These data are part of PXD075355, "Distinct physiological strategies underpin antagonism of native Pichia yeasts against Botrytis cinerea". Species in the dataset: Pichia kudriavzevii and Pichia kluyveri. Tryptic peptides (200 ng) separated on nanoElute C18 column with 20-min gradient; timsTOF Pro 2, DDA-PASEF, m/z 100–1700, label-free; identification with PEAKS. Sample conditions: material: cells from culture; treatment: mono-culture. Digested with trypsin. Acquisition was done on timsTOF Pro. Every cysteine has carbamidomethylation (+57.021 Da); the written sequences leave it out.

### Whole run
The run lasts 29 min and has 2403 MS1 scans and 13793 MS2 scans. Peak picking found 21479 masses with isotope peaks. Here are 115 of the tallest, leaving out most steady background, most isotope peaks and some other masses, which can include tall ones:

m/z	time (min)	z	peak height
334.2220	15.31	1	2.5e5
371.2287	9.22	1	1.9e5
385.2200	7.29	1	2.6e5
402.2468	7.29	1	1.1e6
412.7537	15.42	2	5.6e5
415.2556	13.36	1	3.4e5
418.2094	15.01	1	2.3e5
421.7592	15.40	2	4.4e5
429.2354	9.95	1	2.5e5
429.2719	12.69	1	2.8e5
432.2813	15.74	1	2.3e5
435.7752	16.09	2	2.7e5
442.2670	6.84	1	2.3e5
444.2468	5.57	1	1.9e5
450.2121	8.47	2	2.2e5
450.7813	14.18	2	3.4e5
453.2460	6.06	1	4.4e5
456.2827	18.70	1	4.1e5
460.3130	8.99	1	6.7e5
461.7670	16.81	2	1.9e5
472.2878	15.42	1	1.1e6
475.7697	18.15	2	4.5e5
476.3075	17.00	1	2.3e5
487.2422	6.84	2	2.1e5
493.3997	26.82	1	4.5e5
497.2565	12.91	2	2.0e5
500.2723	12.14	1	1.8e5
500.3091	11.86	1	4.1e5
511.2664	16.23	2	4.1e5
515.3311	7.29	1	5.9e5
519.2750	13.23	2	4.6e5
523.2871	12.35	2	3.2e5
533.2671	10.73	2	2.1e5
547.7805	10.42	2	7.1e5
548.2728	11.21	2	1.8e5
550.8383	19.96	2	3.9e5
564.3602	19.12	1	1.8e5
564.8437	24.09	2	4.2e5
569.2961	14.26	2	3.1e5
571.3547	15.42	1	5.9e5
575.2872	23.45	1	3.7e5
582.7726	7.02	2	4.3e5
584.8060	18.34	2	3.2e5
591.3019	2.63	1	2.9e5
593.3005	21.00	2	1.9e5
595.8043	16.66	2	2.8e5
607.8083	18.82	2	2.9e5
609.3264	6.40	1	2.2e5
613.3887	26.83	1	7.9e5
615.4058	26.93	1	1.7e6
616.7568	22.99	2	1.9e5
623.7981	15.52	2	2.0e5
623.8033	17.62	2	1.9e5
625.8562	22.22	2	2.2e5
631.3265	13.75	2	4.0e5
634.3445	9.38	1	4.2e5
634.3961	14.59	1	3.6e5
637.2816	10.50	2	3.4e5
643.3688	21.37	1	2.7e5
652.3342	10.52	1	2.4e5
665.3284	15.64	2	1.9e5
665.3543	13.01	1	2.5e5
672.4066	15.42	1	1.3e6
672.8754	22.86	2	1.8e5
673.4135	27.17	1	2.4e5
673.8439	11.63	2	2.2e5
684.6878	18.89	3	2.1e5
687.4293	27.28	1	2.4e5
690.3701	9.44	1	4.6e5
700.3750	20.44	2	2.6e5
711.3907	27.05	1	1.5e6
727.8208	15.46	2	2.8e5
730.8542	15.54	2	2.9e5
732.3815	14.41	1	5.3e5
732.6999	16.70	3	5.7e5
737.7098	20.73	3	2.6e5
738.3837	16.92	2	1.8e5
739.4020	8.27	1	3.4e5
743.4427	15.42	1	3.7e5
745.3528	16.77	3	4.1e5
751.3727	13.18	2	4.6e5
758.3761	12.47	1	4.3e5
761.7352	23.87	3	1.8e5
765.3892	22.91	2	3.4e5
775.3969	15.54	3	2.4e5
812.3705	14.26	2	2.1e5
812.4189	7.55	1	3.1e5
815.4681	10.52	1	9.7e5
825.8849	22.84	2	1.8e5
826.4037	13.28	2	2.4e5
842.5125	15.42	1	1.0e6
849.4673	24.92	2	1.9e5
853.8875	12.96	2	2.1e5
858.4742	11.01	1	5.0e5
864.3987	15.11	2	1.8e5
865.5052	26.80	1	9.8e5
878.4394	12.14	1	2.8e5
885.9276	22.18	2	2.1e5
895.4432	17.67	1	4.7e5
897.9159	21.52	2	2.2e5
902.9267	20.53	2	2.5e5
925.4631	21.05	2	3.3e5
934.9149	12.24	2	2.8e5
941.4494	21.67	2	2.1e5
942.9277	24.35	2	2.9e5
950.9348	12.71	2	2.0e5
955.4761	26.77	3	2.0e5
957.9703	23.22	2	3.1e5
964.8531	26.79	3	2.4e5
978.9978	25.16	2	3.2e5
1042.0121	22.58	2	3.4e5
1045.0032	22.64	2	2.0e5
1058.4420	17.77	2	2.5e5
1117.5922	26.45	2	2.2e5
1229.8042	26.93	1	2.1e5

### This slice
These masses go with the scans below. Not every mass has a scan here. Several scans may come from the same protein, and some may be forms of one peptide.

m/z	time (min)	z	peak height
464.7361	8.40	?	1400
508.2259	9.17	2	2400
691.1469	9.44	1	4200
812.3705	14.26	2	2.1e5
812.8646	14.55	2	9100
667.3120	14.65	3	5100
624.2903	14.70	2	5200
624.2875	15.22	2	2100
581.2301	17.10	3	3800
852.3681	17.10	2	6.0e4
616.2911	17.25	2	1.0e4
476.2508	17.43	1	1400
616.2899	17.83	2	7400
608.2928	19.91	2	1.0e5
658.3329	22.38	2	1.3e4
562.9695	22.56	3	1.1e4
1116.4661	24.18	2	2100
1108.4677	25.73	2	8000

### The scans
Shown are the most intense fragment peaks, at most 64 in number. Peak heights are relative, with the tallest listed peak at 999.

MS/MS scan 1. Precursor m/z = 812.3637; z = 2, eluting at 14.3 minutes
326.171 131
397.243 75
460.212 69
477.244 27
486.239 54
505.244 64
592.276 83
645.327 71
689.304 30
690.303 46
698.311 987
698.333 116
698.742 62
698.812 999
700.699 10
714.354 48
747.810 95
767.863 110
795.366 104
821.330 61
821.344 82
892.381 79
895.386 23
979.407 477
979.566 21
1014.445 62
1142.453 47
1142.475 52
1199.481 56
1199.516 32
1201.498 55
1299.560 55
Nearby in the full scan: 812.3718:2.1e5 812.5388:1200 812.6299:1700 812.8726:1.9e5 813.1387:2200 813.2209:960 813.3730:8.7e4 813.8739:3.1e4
Top hit: DIPVGYSANDDSNTR, 0.99
Source protein: 1,3-beta-glucanosyltransferase (C5L36_0B08490, A0A2U9R2R3)
Matched peaks:
- 326.171: b3
- 460.212: y4-NH3
- 477.244: y4
- 592.276: y5
- 645.327: b6
- 689.304: y13-H2O²⁺
- 698.311: y13²⁺
- 698.812: y13²⁺ isotope
- 714.354: b7-H2O
- 821.344: y7
- 892.381: y8
- 979.407: y9
- 1014.445: b10-H2O
- 1142.475: y10
- 1199.481: y11

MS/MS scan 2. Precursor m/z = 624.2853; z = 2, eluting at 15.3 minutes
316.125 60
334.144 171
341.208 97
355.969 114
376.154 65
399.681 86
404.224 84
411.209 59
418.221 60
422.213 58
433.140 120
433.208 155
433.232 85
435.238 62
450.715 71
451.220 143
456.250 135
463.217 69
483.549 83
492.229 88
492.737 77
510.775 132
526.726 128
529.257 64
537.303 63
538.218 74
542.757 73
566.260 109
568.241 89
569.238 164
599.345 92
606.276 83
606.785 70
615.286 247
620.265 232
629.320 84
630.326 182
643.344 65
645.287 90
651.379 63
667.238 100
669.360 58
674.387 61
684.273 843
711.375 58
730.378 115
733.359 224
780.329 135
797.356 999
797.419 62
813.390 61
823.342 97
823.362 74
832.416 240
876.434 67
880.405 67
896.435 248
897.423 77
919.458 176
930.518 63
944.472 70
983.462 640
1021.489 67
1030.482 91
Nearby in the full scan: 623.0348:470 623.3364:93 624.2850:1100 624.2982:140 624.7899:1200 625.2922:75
Top hit: YTSVIDM[Oxidation]M[Oxidation]QK, 0.99
Source protein: 1,3-beta-glucanosyltransferase (C5L36_0B08490, A0A2U9R2R3)
Matched peaks:
- 334.144: b3-H2O
- 376.154: IDM[Oxidation] internal
- 422.213: y3
- 433.208: b4-H2O
- 451.220: b4
- 492.229: y8²⁺
- 542.757: y9²⁺
- 569.238: y4
- 615.286: precursor-H2O²⁺
- 667.238: y5-NH3
- 684.273: y5
- 733.359: y6-CH4SO
- 780.329: y6-NH3
- 797.356: y6
- 896.435: y7
- 919.458: y8-CH4SO
- 983.462: y8

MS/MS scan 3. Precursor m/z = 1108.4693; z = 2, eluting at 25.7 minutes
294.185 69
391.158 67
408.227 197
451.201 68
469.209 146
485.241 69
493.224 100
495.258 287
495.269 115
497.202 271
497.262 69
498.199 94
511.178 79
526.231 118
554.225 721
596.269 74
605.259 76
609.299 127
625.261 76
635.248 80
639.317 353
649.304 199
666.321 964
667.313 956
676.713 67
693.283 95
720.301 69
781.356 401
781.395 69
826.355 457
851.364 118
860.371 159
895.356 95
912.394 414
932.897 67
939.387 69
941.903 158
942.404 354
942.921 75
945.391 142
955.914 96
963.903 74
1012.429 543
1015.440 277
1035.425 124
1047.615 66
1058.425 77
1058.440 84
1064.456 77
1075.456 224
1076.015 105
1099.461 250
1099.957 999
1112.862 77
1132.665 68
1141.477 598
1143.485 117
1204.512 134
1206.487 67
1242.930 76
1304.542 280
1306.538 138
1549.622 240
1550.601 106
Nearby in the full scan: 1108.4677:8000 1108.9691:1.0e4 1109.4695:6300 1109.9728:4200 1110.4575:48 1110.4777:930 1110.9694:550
Top hit: ADFYGINMYEWCGNSNFK, 0.99
Source protein: 1,3-beta-glucanosyltransferase (C5L36_0B08490, A0A2U9R2R3)
Matched peaks:
- 294.185: y2
- 408.227: y3
- 469.209: a4
- 495.258: y4
- 497.202: b4
- 526.231: a5
- 554.225: b5
- 609.299: y5
- 639.317: a6
- 649.304: b6-H2O
- 666.321: y6
- 667.313: b6
- 781.356: b7
- 826.355: y7
- 851.364: y14-H2O²⁺
- 860.371: y14²⁺
- 895.356: b8-NH3
- 912.394: b8
- 932.897: y15-H2O²⁺
- 941.903: y15²⁺
- 1012.429: y8
- 1015.440: y16²⁺
- 1058.425: b9-NH3
- 1075.456: b9
- 1099.461: precursor-H2O²⁺
- 1099.957: precursor-NH3²⁺
- 1141.477: y9
- 1204.512: b10
- 1304.542: y10
- 1549.622: y12
- 1550.601: b12

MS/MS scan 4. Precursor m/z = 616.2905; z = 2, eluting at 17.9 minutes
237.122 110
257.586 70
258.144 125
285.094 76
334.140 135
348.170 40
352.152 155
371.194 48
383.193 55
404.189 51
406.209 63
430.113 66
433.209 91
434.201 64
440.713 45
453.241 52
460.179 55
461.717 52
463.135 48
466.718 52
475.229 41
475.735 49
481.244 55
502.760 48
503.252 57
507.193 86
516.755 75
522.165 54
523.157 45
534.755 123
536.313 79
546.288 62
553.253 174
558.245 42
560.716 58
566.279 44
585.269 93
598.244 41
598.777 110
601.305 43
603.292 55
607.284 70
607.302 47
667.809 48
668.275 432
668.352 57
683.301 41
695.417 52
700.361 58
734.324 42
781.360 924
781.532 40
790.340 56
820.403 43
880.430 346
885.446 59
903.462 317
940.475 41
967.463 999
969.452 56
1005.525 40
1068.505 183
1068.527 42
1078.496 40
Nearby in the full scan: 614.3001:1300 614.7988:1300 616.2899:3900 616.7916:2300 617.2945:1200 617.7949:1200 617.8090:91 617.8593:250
Against scan 2, the neutral mass is about 15.99 Da lighter. Moved by the same mass: that scan's y4 to 553.253, y5 to 668.275, y6 to 781.360, y7 to 880.430, y8 to 967.463.
Top hit: YTSVIDM[Oxidation]MQK, 0.70; alternatively YTSVIDMM[Oxidation]QK, 0.30
Localization is not certain.
Source protein: 1,3-beta-glucanosyltransferase (C5L36_0B08490, A0A2U9R2R3)
Matched peaks, taking the likeliest candidate:
- 237.122: a2
- 258.144: y2-NH3
- 334.140: b3-H2O
- 352.152: b3
- 406.209: y3
- 433.209: b4-H2O
- 440.713: y7²⁺
- 475.229: y8-H2O²⁺
- 475.735: y8-H2O²⁺ isotope
- 502.760: y9-CH4SO²⁺
- 507.193: IDM[Oxidation]M internal
- 534.755: y9²⁺
- 546.288: b5-H2O
- 553.253: y4
- 607.284: precursor-H2O²⁺
- 668.275: y5
- 781.360: y6
- 880.430: y7
- 903.462: y8-CH4SO
- 967.463: y8
- 1068.505: y9

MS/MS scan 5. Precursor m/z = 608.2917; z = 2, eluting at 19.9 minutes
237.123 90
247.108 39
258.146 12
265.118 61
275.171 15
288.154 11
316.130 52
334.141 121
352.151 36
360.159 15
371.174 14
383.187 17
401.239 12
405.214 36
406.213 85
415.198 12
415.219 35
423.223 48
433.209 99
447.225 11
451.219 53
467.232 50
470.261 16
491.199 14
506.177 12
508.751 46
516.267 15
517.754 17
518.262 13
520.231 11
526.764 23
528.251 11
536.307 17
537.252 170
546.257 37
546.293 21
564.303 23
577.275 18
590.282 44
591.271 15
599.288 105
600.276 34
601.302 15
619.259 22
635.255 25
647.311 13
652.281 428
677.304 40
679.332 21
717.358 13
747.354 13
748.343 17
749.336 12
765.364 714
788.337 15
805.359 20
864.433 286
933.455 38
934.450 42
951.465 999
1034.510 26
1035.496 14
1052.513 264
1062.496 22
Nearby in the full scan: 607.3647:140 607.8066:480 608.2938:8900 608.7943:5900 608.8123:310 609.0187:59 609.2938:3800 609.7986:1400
Relative to scan 2, the neutral mass is about 31.99 Da lighter. Shared peaks include that scan's b4. Moved by the same mass: that scan's y4 to 537.252, y5 to 652.281, y6 to 765.364, y7 to 864.433, y8 to 951.465.
Top hit: YTSVIDMMQK, 0.99
Source protein: 1,3-beta-glucanosyltransferase (C5L36_0B08490, A0A2U9R2R3)
Matched peaks:
- 237.123: a2
- 247.108: b2-H2O
- 258.146: y2-NH3
- 265.118: b2
- 275.171: y2
- 288.154: TSV internal
- 334.141: b3-H2O
- 352.151: b3
- 360.159: IDM internal
- 383.187: y6²⁺
- 401.239: TSVI internal
- 406.213: y3
- 415.219: SVID internal
- 423.223: a4
- 433.209: b4-H2O
- 451.219: b4
- 467.232: y8-H2O²⁺
- 491.199: IDMM internal
- 506.177: DMMQ internal
- 517.754: y9-H2O²⁺
- 520.231: y4-NH3
- 526.764: y9²⁺
- 536.307: a5
- 537.252: y4
- 546.293: b5-H2O
- 564.303: b5
- 599.288: precursor-H2O²⁺
- 635.255: y5-NH3
- 652.281: y5
- 679.332: b6
- 747.354: y6-H2O
- 748.343: y6-NH3
- 765.364: y6
- 864.433: y7
- 933.455: y8-H2O
- 951.465: y8
- 1034.510: y9-H2O
- 1035.496: y9-NH3
- 1052.513: y9

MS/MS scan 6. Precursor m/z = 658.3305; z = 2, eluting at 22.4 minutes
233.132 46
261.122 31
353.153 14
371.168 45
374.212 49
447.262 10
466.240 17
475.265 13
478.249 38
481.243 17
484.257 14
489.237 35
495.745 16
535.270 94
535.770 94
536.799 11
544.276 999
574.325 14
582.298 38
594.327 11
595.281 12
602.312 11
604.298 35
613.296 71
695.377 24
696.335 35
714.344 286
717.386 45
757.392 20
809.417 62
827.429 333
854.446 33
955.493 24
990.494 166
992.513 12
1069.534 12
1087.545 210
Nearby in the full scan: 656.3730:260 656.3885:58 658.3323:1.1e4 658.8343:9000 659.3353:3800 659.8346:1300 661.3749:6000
Top hit: DIPYLTELHTN, 0.99
Source protein: 1,3-beta-glucanosyltransferase (C5L36_0B08490, A0A2U9R2R3)
Matched peaks:
- 261.122: PY internal
- 371.168: y3
- 466.240: y4-H2O
- 481.243: TELH internal
- 484.257: y4
- 489.237: b4
- 495.745: y8²⁺
- 535.270: y9-H2O²⁺
- 535.770: y9-H2O²⁺ isotope
- 544.276: y9²⁺
- 595.281: y5-H2O
- 604.298: PYLTE internal
- 613.296: y5
- 696.335: y6-H2O
- 714.344: y6
- 717.386: PYLTEL internal
- 809.417: y7-H2O
- 827.429: y7
- 990.494: y8
- 1069.534: y9-H2O
- 1087.545: y9

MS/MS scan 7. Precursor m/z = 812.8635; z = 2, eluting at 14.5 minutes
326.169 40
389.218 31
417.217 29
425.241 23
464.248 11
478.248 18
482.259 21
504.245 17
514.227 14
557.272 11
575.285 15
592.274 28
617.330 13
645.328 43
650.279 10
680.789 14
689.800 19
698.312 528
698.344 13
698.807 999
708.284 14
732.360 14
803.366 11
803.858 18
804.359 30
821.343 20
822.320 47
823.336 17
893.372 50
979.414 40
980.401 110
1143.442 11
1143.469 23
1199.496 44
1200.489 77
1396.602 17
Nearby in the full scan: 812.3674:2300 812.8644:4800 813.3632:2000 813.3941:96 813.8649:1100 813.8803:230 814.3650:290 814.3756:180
Top hit: DIPVGYSANDDSN[Deamidated]TR, 0.40; alternatively DIPVGYSAN[Deamidated]DDSNTR, 0.30; alternatively another sequence or form, 0.30
Localization is not certain.
Source protein: 1,3-beta-glucanosyltransferase (C5L36_0B08490, A0A2U9R2R3), if the peptide is right
Matched peaks, taking the likeliest candidate:
- 326.169: b3
- 417.217: PVGY internal
- 425.241: b4
- 464.248: b5-H2O
- 482.259: b5
- 504.245: PVGYS internal
- 575.285: PVGYSA internal
- 617.330: a6
- 645.328: b6
- 650.279: y12²⁺
- 689.800: y13-H2O²⁺
- 698.807: y13²⁺
- 708.284: y6
- 732.360: b7
- 803.858: precursor-H2O²⁺
- 804.359: precursor-NH3²⁺
- 822.320: y7
- 893.372: y8
- 980.401: y9
- 1143.442: y10
- 1200.489: y11
- 1396.602: y13

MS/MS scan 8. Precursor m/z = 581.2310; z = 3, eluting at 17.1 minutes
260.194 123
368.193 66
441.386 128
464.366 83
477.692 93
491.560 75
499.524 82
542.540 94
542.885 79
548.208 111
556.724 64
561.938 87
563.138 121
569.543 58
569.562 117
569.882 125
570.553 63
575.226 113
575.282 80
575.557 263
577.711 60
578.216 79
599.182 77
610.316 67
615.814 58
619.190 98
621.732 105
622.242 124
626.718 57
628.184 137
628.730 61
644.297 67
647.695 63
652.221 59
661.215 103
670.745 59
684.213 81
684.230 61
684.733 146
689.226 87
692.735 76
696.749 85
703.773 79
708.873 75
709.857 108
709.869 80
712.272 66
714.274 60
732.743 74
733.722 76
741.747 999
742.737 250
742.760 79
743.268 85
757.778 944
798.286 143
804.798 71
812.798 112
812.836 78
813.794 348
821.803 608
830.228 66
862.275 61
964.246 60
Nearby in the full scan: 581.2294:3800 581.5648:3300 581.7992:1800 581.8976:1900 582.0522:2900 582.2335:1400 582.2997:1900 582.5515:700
Top hit: no reliable match

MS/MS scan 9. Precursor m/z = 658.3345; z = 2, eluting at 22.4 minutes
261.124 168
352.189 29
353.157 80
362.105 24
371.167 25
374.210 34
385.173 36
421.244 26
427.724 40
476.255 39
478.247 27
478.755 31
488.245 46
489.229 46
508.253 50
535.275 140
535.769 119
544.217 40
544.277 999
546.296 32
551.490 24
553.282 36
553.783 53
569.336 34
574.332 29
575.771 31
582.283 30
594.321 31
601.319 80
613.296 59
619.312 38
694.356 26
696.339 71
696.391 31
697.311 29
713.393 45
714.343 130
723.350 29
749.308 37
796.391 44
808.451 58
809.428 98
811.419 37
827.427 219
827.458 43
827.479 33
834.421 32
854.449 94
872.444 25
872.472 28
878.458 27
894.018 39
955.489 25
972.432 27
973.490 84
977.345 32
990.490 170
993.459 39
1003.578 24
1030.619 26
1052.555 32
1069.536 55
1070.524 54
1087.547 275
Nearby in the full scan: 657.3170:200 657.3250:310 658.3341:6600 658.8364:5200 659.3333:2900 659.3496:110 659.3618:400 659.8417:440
Same precursor as scan 6 and at about the same time. Recurring here: scan 6's b4, y3, y5, y6, y7, y8, y9 and y9²⁺.
Top hit: DIPYLTELHTN, 0.99
Source protein: 1,3-beta-glucanosyltransferase (C5L36_0B08490, A0A2U9R2R3)
Matched peaks:
- 261.124: PY internal
- 353.157: y3-H2O
- 371.167: y3
- 374.210: IPY internal
- 489.229: b4
- 535.275: y9-H2O²⁺
- 535.769: y9-NH3²⁺
- 544.277: y9²⁺
- 613.296: y5
- 696.339: y6-H2O
- 697.311: y6-NH3
- 714.343: y6
- 809.428: y7-H2O
- 827.427: y7
- 990.490: y8
- 1069.536: y9-H2O
- 1070.524: y9-NH3
- 1087.547: y9

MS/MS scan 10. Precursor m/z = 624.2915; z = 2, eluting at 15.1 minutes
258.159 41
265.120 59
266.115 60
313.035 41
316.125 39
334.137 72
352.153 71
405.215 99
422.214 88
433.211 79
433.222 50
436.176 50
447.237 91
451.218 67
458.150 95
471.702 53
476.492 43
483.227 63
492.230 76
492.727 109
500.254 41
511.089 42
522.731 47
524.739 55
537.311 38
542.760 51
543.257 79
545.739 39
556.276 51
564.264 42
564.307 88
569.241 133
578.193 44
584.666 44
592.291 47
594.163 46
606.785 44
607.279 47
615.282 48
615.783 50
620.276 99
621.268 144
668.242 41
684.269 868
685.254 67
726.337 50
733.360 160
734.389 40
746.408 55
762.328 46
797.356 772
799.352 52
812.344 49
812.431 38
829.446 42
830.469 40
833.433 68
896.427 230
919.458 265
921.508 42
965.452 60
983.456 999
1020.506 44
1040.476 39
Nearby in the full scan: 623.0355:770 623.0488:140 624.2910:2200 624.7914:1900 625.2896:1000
Same precursor as scan 2 and at about the same time. The peaks in common include scan 2's y3, y4, y5, y6, y7, y8, y8²⁺ and y9²⁺.
Top hit: YTSVIDM[Oxidation]M[Oxidation]QK, 0.99
Source protein: 1,3-beta-glucanosyltransferase (C5L36_0B08490, A0A2U9R2R3)
Matched peaks:
- 265.120: b2
- 334.137: b3-H2O
- 352.153: b3
- 422.214: y3
- 433.211: b4-H2O
- 451.218: b4
- 483.227: y8-H2O²⁺
- 492.230: y8²⁺
- 542.760: y9²⁺
- 564.307: b5
- 569.241: y4
- 592.291: precursor-CH4SO²⁺
- 615.282: precursor-H2O²⁺
- 615.783: precursor-NH3²⁺
- 620.276: y5-CH4SO
- 684.269: y5
- 733.360: y6-CH4SO
- 797.356: y6
- 896.427: y7
- 919.458: y8-CH4SO
- 965.452: y8-H2O
- 983.456: y8
- 1020.506: y9-CH4SO

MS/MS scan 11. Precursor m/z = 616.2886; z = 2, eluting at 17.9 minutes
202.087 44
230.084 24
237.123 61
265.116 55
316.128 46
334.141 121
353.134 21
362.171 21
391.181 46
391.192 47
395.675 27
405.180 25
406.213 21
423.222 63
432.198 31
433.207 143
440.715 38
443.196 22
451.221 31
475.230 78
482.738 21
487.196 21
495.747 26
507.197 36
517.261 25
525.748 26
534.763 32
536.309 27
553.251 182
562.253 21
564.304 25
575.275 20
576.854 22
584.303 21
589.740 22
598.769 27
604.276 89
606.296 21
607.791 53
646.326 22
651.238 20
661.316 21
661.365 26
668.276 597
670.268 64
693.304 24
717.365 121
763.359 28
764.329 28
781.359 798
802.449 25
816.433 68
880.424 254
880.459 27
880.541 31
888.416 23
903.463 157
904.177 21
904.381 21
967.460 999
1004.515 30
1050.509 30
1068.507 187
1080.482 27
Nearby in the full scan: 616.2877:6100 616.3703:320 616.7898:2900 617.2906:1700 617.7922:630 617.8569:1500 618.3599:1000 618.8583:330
Against scan 2, the neutral mass is about 15.99 Da lighter. Shared peaks include scan 2's b4. Shifted by that mass: scan 2's y3 to 406.213, y4 to 553.251, y5 to 668.276, y6 to 781.359, y7 to 880.424.
Top hit: YTSVIDM[Oxidation]MQK, 0.70; alternatively YTSVIDMM[Oxidation]QK, 0.30
Localization is not certain.
Source protein: 1,3-beta-glucanosyltransferase (C5L36_0B08490, A0A2U9R2R3)
Matched peaks, taking the likeliest candidate:
- 237.123: a2
- 265.116: b2
- 334.141: b3-H2O
- 391.181: y6²⁺
- 406.213: y3
- 423.222: a4
- 432.198: y7-NH3²⁺
- 433.207: b4-H2O
- 440.715: y7²⁺
- 451.221: b4
- 475.230: y8-H2O²⁺
- 507.197: IDM[Oxidation]M internal
- 525.748: y9-H2O²⁺
- 534.763: y9²⁺
- 536.309: a5
- 553.251: y4
- 564.304: b5
- 604.276: y5-CH4SO
- 651.238: y5-NH3
- 661.316: b6-H2O
- 668.276: y5
- 717.365: y6-CH4SO
- 763.359: y6-H2O
- 764.329: y6-NH3
- 781.359: y6
- 816.433: y7-CH4SO
- 880.424: y7
- 903.463: y8-CH4SO
- 967.460: y8
- 1004.515: y9-CH4SO
- 1050.509: y9-H2O
- 1068.507: y9

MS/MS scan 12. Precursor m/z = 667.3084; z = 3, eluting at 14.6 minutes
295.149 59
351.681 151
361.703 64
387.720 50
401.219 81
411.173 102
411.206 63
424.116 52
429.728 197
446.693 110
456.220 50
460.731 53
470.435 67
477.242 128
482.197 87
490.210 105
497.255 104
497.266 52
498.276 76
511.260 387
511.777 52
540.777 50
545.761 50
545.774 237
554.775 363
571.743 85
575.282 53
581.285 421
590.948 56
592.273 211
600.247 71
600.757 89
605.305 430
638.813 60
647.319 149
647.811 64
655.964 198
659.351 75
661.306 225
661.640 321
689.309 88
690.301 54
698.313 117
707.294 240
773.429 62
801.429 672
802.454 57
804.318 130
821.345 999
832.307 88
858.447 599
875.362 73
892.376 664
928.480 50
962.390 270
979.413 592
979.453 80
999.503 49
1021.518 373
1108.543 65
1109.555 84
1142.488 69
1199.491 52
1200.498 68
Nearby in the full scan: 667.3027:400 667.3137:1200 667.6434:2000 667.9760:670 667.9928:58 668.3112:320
Compared with scan 1, the neutral mass is about 376.19 Da heavier. Shared peaks include that scan's y4, y5, y7, y8, y9, y10, y11 and y13²⁺. Shifted by that mass: that scan's b6 to 1021.518 (b9 here).
Top hit: GYRDIPVGYSANDDSNTR, 0.99
Source protein: 1,3-beta-glucanosyltransferase (C5L36_0B08490, A0A2U9R2R3)
Matched peaks:
- 351.681: b6²⁺
- 401.219: b7²⁺
- 411.173: y7²⁺
- 429.728: b8²⁺
- 446.693: y8²⁺
- 477.242: y4
- 490.210: y9²⁺
- 511.260: b9²⁺
- 545.774: b10-H2O²⁺
- 554.775: b10²⁺
- 571.743: y10²⁺
- 575.282: PVGYSA internal
- 581.285: b11-H2O²⁺
- 592.273: y5
- 600.247: y11²⁺
- 605.305: b5
- 638.813: b12-NH3²⁺
- 647.319: b12²⁺
- 661.306: precursor-H2O³⁺
- 661.640: precursor-NH3³⁺
- 689.309: y13-H2O²⁺
- 698.313: y13²⁺
- 707.294: y6
- 773.429: a7
- 801.429: b7
- 804.318: y7-NH3
- 821.345: y7
- 858.447: b8
- 875.362: y8-NH3
- 892.376: y8
- 962.390: y9-NH3
- 979.413: y9
- 1021.518: b9
- 1108.543: b10
- 1109.555: b10 isotope
- 1142.488: y10
- 1199.491: y11
- 1200.498: y11 isotope

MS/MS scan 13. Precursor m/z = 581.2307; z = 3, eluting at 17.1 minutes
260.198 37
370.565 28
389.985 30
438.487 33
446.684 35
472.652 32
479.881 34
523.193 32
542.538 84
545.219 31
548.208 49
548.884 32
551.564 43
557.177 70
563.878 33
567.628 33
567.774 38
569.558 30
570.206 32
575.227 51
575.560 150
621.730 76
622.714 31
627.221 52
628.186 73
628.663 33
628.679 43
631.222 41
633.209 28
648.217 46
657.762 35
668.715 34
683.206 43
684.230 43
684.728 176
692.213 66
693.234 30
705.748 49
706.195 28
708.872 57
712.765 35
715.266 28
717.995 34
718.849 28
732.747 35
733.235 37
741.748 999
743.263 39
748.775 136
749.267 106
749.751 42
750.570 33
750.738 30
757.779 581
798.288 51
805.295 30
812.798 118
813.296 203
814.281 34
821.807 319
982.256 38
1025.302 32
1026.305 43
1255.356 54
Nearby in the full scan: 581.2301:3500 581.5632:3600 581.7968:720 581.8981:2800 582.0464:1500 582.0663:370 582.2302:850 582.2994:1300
Top hit: unidentified

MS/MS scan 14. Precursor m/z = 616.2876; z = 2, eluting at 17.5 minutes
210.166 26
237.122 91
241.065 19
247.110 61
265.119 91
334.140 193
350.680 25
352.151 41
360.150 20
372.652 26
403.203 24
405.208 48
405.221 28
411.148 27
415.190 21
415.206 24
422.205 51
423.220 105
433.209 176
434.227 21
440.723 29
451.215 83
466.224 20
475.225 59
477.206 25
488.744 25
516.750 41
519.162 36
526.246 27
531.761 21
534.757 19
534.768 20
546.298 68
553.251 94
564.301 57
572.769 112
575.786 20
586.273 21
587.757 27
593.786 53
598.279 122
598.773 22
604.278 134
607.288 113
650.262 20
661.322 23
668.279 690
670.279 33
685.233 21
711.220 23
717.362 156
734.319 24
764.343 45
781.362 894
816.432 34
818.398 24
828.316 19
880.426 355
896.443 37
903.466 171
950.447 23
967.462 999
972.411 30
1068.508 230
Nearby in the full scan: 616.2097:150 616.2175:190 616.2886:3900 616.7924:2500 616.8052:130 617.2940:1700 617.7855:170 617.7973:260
Relative to scan 2, this peptide measures about 16.00 Da lighter. Shared peaks include that scan's b4 and y3. Shifted by that mass: that scan's y4 to 553.251, y5 to 668.279, y6 to 781.362, y7 to 880.426, y8 to 967.462.
Top hit: YTSVIDMM[Oxidation]QK, 0.95
Source protein: 1,3-beta-glucanosyltransferase (C5L36_0B08490, A0A2U9R2R3)
Matched peaks:
- 237.122: a2
- 247.110: b2-H2O
- 265.119: b2
- 334.140: b3-H2O
- 352.151: b3
- 422.205: y3
- 433.209: b4-H2O
- 440.723: y7²⁺
- 451.215: b4
- 475.225: y8-H2O²⁺
- 526.246: y9-NH3²⁺
- 534.757: y9²⁺
- 546.298: b5-H2O
- 553.251: y4
- 564.301: b5
- 604.278: y5-CH4SO
- 607.288: precursor-H2O²⁺
- 650.262: y5-H2O
- 661.322: b6-H2O
- 668.279: y5
- 717.362: y6-CH4SO
- 764.343: y6-NH3
- 781.362: y6
- 816.432: y7-CH4SO
- 880.426: y7
- 903.466: y8-CH4SO
- 950.447: y8-NH3
- 967.462: y8
- 1068.508: y9

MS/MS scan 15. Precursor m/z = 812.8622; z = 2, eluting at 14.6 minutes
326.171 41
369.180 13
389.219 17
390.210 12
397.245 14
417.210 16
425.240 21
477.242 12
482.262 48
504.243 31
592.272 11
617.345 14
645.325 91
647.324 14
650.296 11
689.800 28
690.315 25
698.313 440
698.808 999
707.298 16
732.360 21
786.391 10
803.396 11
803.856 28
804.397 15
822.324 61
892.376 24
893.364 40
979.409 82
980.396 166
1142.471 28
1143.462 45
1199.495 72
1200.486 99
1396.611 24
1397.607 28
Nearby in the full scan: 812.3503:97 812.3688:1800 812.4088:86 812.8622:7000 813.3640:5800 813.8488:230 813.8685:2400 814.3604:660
Against scan 1, this peptide measures about 1.00 Da heavier. Shared peaks include that scan's b3, b6, y4 and y5. Shifted by that mass: scan 1's y7 to 822.324, y8 to 893.364, y9 to 980.396, y10 to 1143.462, y11 to 1200.486.
Top hit: DIPVGYSAN[Deamidated]DDSNTR, 0.99
Source protein: 1,3-beta-glucanosyltransferase (C5L36_0B08490, A0A2U9R2R3)
Matched peaks:
- 326.171: b3
- 390.210: y3
- 397.245: a4
- 425.240: b4
- 477.242: y4
- 482.262: b5
- 504.243: PVGYS internal
- 592.272: y5
- 645.325: b6
- 689.800: y13-H2O²⁺
- 698.808: y13²⁺
- 707.298: y6
- 732.360: b7
- 803.396: b8
- 803.856: precursor-H2O²⁺
- 822.324: y7
- 893.364: y8
- 980.396: y9
- 1143.462: y10
- 1200.486: y11
- 1396.611: y13
- 1397.607: y13 isotope

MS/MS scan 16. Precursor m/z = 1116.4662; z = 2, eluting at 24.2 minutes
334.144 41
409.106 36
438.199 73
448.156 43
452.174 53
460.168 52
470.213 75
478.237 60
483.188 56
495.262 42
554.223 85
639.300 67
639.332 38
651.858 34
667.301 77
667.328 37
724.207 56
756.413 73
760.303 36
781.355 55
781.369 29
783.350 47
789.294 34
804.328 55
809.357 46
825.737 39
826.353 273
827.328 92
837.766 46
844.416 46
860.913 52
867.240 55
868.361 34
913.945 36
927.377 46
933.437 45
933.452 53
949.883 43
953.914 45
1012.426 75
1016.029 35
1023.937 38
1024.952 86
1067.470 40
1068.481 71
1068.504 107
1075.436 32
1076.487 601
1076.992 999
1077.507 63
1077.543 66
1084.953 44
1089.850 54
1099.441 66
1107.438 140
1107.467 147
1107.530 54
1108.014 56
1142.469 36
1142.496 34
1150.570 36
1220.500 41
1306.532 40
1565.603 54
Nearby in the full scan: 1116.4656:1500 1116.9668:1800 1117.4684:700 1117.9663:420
Relative to scan 3, the neutral mass is about 15.99 Da heavier. The peaks in common include that scan's b5, b6, b7, y4, y7 and y8. Shifted by that mass, divided by the ion's charge: scan 3's b10 to 1220.500, y12 to 1565.603, y14²⁺ to 868.361, y15²⁺ to 949.883.
Top hit: ADFYGINM[Oxidation]YEWCGNSNFK, 0.90
Source protein: 1,3-beta-glucanosyltransferase (C5L36_0B08490, A0A2U9R2R3)
Matched peaks:
- 334.144: b3
- 478.237: y4-NH3
- 495.262: y4
- 554.223: b5
- 667.301: b6
- 781.355: b7
- 826.353: y7
- 868.361: y14²⁺
- 949.883: y15²⁺
- 1012.426: y8
- 1107.467: precursor-H2O²⁺
- 1220.500: b10
- 1565.603: y12

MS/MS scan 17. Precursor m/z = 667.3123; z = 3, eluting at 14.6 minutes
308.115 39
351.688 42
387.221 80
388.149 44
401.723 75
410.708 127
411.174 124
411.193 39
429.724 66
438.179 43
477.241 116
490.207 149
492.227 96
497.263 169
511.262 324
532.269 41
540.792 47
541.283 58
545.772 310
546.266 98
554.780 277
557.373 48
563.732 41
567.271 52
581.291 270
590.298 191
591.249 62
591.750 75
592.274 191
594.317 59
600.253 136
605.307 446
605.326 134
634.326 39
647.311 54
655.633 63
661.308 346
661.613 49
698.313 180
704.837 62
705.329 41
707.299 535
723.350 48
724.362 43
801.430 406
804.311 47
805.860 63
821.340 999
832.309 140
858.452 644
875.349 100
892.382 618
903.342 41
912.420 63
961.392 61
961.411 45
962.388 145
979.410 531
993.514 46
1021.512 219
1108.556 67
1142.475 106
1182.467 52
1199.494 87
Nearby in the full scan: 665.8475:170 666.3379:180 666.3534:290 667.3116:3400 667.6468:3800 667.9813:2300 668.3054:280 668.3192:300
Same precursor as scan 12 and at about the same time. Recurring here: scan 12's y7²⁺, y8, y9, y9²⁺, y10, y11, y11²⁺ and y13²⁺.
Top hit: GYRDIPVGYSANDDSNTR, 0.99
Source protein: 1,3-beta-glucanosyltransferase (C5L36_0B08490, A0A2U9R2R3)
Matched peaks:
- 351.688: b6²⁺
- 388.149: SAND internal
- 411.174: y7²⁺
- 429.724: b8²⁺
- 438.179: y8-NH3²⁺
- 477.241: y4
- 490.207: y9²⁺
- 492.227: b4
- 511.262: b9²⁺
- 545.772: b10-H2O²⁺
- 546.266: b10-NH3²⁺
- 554.780: b10²⁺
- 581.291: b11-H2O²⁺
- 590.298: b11²⁺
- 591.249: y11-H2O²⁺
- 591.750: y11-H2O²⁺ isotope
- 592.274: y5
- 600.253: y11²⁺
- 605.307: b5
- 647.311: b12²⁺
- 661.308: precursor-H2O³⁺
- 698.313: y13²⁺
- 704.837: b13²⁺
- 707.299: y6
- 801.430: b7
- 804.311: y7-NH3
- 805.860: b15²⁺
- 821.340: y7
- 858.452: b8
- 875.349: y8-NH3
- 892.382: y8
- 961.392: y9-H2O
- 962.388: y9-NH3
- 979.410: y9
- 993.514: a9
- 1021.512: b9
- 1108.556: b10
- 1142.475: y10
- 1182.467: y11-NH3
- 1199.494: y11

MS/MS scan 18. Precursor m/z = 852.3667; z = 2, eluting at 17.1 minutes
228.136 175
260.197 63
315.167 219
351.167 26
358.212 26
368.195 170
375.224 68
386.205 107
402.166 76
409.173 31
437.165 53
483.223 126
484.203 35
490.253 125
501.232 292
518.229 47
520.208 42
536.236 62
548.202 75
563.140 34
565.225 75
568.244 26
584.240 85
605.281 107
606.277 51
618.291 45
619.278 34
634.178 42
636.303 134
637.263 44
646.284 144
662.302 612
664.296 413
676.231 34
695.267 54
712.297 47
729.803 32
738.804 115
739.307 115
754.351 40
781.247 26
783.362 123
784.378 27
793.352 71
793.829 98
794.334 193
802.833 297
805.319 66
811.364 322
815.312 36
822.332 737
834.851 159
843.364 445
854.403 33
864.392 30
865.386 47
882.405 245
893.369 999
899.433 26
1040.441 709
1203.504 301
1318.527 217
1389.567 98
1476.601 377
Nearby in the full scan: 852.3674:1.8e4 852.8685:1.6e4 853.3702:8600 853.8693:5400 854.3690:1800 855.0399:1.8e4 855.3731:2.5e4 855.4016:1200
Top hit: VQSADYFACGDDDIK, 0.99
Source protein: 1,3-beta-glucanosyltransferase (C5L36_0B08490, A0A2U9R2R3)
Matched peaks:
- 228.136: b2
- 260.197: y2
- 315.167: b3
- 358.212: a4
- 368.195: b4-H2O
- 375.224: y3
- 386.205: b4
- 402.166: QSAD internal
- 437.165: SADY internal
- 483.223: b5-H2O
- 484.203: b5-NH3
- 490.253: y4
- 501.232: b5
- 605.281: y5
- 636.303: a6
- 646.284: b6-H2O
- 662.302: y6
- 664.296: b6
- 729.803: y13-H2O²⁺
- 738.804: y13²⁺
- 739.307: y13²⁺ isotope
- 793.352: b7-H2O
- 793.829: y14-H2O²⁺
- 794.334: b7-NH3
- 802.833: y14²⁺
- 811.364: b7
- 822.332: y7
- 843.364: precursor-H2O²⁺
- 854.403: a8
- 864.392: b8-H2O
- 882.405: b8
- 893.369: y8
- 1040.441: y9
- 1203.504: y10
- 1318.527: y11
- 1389.567: y12
- 1476.601: y13

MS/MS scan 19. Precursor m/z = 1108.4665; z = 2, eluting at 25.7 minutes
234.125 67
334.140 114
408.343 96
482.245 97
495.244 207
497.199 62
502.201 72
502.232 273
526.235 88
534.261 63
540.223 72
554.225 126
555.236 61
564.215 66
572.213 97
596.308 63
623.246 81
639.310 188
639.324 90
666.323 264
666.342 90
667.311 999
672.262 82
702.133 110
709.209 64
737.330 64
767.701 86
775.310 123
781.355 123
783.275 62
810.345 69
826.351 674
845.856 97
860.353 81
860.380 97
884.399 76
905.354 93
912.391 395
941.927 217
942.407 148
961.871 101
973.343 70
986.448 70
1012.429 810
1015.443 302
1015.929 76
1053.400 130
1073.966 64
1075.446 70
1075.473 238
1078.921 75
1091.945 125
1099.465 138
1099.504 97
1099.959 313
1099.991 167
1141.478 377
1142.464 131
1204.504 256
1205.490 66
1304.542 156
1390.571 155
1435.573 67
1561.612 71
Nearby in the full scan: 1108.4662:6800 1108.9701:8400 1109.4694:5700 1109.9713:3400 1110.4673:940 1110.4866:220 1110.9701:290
The same precursor as scan 3 and at about the same time. The peaks in common include scan 3's b10, y6, y7, y8, y9, y10, y14²⁺ and y16²⁺.
Top hit: ADFYGINMYEWCGNSNFK, 0.99
Source protein: 1,3-beta-glucanosyltransferase (C5L36_0B08490, A0A2U9R2R3)
Matched peaks:
- 334.140: b3
- 497.199: b4
- 554.225: b5
- 639.310: a6
- 666.323: y6
- 667.311: b6
- 775.310: y12²⁺
- 781.355: b7
- 826.351: y7
- 860.353: y14²⁺
- 884.399: a8
- 912.391: b8
- 1012.429: y8
- 1015.443: y16²⁺
- 1075.446: b9
- 1099.465: precursor-H2O²⁺
- 1099.959: precursor-NH3²⁺
- 1141.478: y9
- 1204.504: b10
- 1304.542: y10
- 1390.571: b11
- 1435.573: y11

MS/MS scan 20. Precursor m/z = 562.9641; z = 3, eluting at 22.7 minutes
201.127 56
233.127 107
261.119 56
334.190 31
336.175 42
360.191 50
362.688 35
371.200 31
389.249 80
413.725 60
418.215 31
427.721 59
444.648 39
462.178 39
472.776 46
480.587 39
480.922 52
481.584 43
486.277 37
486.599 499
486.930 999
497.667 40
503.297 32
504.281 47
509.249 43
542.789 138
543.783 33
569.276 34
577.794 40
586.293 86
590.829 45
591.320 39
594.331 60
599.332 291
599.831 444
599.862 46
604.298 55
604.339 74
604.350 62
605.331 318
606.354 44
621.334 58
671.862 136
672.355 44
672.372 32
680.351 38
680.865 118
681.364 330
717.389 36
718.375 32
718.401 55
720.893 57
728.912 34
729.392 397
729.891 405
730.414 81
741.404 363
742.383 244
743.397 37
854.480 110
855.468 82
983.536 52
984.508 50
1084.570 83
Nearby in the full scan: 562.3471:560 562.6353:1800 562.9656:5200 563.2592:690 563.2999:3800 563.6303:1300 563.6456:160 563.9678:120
Top hit: DIPYLTELHTNTIR via the M+1 peak, 0.15; alternatively DIPYLTELHTN[Deamidated]TIR, 0.10; alternatively another sequence or form, 0.75
The 1 Da shift has two readings: isotope or deamidation.
Source protein: 1,3-beta-glucanosyltransferase (C5L36_0B08490, A0A2U9R2R3), if the peptide is right
Matched peaks, taking the likeliest candidate:
- 362.688: y6-NH3²⁺
- 371.200: y6²⁺
- 389.249: y3
- 503.297: y4
- 542.789: y9²⁺
- 590.829: y10-NH3²⁺
- 599.332: y10²⁺
- 599.831: y10²⁺ isotope
- 604.298: PYLTE internal
- 604.339: y5
- 671.862: y11-H2O²⁺
- 672.355: y11-NH3²⁺
- 680.865: y11²⁺
- 681.364: y11²⁺ isotope
- 729.392: y12²⁺
- 729.891: y12²⁺ isotope
- 741.404: y6
- 854.480: y7
- 983.536: y8
- 1084.570: y9

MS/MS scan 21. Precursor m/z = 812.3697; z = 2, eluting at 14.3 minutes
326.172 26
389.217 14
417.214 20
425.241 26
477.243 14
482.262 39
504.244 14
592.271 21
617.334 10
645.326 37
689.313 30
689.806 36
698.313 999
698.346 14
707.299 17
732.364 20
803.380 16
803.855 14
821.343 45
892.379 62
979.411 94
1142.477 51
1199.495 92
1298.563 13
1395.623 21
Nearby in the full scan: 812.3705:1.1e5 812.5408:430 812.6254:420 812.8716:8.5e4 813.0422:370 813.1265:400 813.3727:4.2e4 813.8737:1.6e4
Same precursor as scan 1 and at about the same time. Recurring here: scan 1's y4, y5, y7, y8, y9, y10, y11 and y13²⁺.
Top hit: DIPVGYSANDDSNTR, 0.99
Source protein: 1,3-beta-glucanosyltransferase (C5L36_0B08490, A0A2U9R2R3)
Matched peaks:
- 326.172: b3
- 417.214: PVGY internal
- 425.241: b4
- 477.243: y4
- 482.262: b5
- 504.244: PVGYS internal
- 592.271: y5
- 617.334: a6
- 645.326: b6
- 689.313: y13-H2O²⁺
- 689.806: y13-NH3²⁺
- 698.313: y13²⁺
- 707.299: y6
- 732.364: b7
- 803.855: precursor-NH3²⁺
- 821.343: y7
- 892.379: y8
- 979.411: y9
- 1142.477: y10
- 1199.495: y11
- 1298.563: y12
- 1395.623: y13

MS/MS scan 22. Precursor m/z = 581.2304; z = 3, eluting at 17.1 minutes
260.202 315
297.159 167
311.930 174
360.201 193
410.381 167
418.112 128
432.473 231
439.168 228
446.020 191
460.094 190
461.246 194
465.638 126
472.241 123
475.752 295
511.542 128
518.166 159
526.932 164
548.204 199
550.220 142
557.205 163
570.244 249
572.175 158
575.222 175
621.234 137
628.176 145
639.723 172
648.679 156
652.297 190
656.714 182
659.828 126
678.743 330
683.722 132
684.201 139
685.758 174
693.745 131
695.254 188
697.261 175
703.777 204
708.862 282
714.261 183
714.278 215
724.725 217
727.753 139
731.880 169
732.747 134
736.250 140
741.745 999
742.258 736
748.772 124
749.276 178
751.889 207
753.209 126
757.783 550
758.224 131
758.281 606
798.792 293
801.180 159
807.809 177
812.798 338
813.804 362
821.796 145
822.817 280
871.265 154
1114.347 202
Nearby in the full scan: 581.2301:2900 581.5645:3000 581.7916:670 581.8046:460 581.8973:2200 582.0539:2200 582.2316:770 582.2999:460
Top hit: VQSADYFACGDDDIK + a calcium ion in place of two protons (+37.947 Da) (site open), 0.40; alternatively another sequence or form, 0.60
Source protein: 1,3-beta-glucanosyltransferase (C5L36_0B08490, A0A2U9R2R3), if the peptide is right
Matched peaks:
- 260.202: y2
- 297.159: b3-H2O
- 472.241: y4-H2O
- 575.222: precursor-H2O³⁺
- 621.234: y10²⁺
- 678.743: y11²⁺
- 714.261: y12²⁺
- 748.772: y13-H2O²⁺
- 749.276: y13-NH3²⁺
- 757.783: y13²⁺
- 758.281: y13²⁺ isotope
- 812.798: y14-H2O²⁺
- 821.796: y14²⁺

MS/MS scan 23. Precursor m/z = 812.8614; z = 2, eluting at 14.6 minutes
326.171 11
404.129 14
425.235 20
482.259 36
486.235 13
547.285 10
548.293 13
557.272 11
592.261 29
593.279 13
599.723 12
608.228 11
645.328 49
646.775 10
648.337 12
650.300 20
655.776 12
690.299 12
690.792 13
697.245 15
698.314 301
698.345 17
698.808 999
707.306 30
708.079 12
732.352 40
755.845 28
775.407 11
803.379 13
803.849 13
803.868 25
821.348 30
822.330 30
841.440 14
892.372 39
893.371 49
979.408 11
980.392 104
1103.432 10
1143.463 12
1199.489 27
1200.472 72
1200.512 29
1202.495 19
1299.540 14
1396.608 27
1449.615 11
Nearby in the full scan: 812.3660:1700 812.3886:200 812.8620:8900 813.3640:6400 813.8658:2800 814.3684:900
Same precursor as scan 15 and at about the same time. The peaks in common include that scan's y6, y7, y8, y9, y10, y11, y13 and y13²⁺.
Top hit: DIPVGYSAN[Deamidated]DDSNTR, 0.95
Source protein: 1,3-beta-glucanosyltransferase (C5L36_0B08490, A0A2U9R2R3)
Matched peaks:
- 326.171: b3
- 425.235: b4
- 482.259: b5
- 592.261: y5
- 645.328: b6
- 690.299: y13-NH3²⁺
- 698.808: y13²⁺
- 707.306: y6
- 732.352: b7
- 803.379: b8
- 803.849: precursor-H2O²⁺
- 822.330: y7
- 893.371: y8
- 980.392: y9
- 1143.463: y10
- 1200.472: y11
- 1299.540: y12
- 1396.608: y13

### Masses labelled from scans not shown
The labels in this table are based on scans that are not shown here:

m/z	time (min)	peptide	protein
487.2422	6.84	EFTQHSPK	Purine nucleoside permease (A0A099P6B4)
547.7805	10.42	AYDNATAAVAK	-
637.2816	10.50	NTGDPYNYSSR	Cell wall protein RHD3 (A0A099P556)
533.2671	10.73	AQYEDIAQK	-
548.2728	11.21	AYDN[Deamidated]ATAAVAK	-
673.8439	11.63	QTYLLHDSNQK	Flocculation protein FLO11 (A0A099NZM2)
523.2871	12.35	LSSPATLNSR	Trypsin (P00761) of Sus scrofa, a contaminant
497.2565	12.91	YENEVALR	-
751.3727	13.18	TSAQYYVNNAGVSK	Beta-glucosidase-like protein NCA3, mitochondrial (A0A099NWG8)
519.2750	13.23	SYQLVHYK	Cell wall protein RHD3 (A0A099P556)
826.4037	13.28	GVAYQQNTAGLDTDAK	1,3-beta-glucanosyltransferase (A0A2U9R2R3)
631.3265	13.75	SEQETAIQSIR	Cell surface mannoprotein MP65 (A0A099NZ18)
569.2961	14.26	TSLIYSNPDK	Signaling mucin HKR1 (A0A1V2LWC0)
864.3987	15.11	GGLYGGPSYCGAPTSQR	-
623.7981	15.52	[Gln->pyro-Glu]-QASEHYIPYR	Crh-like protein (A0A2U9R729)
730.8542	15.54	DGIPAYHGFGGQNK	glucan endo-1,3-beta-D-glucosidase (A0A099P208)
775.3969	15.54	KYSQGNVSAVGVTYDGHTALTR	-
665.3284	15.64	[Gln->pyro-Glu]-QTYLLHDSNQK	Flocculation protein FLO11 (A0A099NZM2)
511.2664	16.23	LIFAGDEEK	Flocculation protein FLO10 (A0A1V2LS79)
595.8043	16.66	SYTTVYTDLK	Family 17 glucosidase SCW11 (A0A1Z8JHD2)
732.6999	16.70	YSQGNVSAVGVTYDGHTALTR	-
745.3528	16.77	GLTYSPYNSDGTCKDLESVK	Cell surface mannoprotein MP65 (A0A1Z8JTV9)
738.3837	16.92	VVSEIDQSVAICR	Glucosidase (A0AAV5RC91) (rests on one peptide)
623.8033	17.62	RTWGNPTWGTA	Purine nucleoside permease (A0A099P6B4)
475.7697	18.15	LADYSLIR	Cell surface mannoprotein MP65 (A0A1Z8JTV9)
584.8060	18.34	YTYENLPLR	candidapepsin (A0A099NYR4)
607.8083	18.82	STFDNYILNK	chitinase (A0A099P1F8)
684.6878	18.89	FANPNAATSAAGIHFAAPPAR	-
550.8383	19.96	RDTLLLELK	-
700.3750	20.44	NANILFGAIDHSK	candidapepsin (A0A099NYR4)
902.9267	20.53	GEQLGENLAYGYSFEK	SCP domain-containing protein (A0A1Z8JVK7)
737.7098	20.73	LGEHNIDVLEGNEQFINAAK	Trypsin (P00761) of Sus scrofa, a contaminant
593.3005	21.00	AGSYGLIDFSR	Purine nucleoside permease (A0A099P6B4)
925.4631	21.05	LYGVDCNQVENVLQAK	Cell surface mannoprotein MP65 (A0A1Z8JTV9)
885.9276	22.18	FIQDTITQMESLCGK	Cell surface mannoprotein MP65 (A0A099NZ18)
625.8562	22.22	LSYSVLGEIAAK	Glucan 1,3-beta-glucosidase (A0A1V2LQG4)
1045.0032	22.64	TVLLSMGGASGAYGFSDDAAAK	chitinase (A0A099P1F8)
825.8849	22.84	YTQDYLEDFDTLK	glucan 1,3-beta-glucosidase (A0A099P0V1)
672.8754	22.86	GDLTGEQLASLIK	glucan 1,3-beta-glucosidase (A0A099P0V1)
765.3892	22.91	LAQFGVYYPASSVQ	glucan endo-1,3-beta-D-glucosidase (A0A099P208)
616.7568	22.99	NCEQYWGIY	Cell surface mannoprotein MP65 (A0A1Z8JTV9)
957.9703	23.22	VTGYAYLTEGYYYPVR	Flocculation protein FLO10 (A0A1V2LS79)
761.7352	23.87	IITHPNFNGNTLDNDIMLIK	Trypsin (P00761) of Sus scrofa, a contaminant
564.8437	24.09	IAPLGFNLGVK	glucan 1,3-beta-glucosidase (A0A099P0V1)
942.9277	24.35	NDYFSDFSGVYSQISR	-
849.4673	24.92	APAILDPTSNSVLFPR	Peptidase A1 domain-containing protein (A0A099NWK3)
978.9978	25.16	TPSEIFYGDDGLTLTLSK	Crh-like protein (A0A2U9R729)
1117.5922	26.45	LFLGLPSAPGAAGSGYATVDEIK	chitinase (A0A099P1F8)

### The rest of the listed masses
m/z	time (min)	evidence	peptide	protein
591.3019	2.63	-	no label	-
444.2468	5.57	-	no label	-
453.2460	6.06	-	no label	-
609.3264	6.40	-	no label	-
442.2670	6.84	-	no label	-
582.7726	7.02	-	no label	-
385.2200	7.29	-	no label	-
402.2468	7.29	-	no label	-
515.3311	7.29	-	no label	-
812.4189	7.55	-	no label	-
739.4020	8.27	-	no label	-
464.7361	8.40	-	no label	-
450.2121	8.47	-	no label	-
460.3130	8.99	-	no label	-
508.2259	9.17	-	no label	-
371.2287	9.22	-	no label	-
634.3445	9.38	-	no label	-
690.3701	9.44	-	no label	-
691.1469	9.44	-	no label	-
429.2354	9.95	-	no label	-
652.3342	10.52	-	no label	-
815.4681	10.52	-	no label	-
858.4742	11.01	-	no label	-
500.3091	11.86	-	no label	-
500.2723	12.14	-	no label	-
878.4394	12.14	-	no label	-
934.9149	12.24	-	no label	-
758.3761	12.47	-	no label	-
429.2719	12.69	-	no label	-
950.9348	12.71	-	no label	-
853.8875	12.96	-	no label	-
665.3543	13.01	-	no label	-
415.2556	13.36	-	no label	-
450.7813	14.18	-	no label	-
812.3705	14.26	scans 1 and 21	DIPVGYSANDDSNTR	1,3-beta-glucanosyltransferase (A0A2U9R2R3)
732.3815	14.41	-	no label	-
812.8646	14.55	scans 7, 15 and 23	DIPVGYSAN[Deamidated]DDSNTR	1,3-beta-glucanosyltransferase (A0A2U9R2R3)
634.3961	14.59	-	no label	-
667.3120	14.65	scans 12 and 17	GYRDIPVGYSANDDSNTR	1,3-beta-glucanosyltransferase (A0A2U9R2R3)
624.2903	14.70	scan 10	YTSVIDM[Oxidation]M[Oxidation]QK	1,3-beta-glucanosyltransferase (A0A2U9R2R3)
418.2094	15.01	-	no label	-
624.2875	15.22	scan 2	YTSVIDM[Oxidation]M[Oxidation]QK	1,3-beta-glucanosyltransferase (A0A2U9R2R3)
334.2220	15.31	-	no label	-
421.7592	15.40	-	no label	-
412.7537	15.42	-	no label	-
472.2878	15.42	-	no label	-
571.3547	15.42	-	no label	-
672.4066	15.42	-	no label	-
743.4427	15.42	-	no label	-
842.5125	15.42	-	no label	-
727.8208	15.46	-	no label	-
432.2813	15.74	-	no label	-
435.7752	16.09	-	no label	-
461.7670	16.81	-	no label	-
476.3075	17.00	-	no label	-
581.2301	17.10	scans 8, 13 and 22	VQSADYFACGDDDIK + a calcium ion in place of two protons (+37.947 Da) (site open) (only a guess)	1,3-beta-glucanosyltransferase (A0A2U9R2R3), if the peptide is right
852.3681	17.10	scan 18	VQSADYFACGDDDIK	1,3-beta-glucanosyltransferase (A0A2U9R2R3)
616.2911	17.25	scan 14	YTSVIDMM[Oxidation]QK	1,3-beta-glucanosyltransferase (A0A2U9R2R3)
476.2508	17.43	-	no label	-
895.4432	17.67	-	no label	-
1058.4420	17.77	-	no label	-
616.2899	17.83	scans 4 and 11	YTSVIDM[Oxidation]MQK (site uncertain)	1,3-beta-glucanosyltransferase (A0A2U9R2R3)
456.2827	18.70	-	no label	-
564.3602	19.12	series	probably an ethoxylated polymer, in a series with steps of C2H4O	-
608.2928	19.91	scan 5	YTSVIDMMQK	1,3-beta-glucanosyltransferase (A0A2U9R2R3)
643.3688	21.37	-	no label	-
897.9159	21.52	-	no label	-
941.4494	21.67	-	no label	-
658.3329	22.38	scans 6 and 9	DIPYLTELHTN	1,3-beta-glucanosyltransferase (A0A2U9R2R3)
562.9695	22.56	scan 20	DIPYLTELHTNTIR via the M+1 peak (only a guess)	1,3-beta-glucanosyltransferase (A0A2U9R2R3), if the peptide is right
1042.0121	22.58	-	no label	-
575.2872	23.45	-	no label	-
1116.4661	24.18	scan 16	ADFYGINM[Oxidation]YEWCGNSNFK	1,3-beta-glucanosyltransferase (A0A2U9R2R3)
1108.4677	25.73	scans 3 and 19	ADFYGINMYEWCGNSNFK	1,3-beta-glucanosyltransferase (A0A2U9R2R3)
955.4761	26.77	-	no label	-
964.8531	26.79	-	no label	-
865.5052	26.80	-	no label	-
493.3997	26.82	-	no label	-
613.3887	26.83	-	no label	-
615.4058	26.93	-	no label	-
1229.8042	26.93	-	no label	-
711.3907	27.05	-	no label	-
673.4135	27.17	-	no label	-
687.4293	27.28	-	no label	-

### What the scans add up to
- Scans 1, 2, 3, 4, 5, 6, 9, 10, 11, 12, 14, 15, 16, 17, 18, 19, 21 and 23: 6 peptides of 1,3-beta-glucanosyltransferase (C5L36_0B08490, A0A2U9R2R3). These scans cover residues 174-184, 237-246 and 287-337 of its 639 residues. Scans 7, 20 and 22 may belong here too.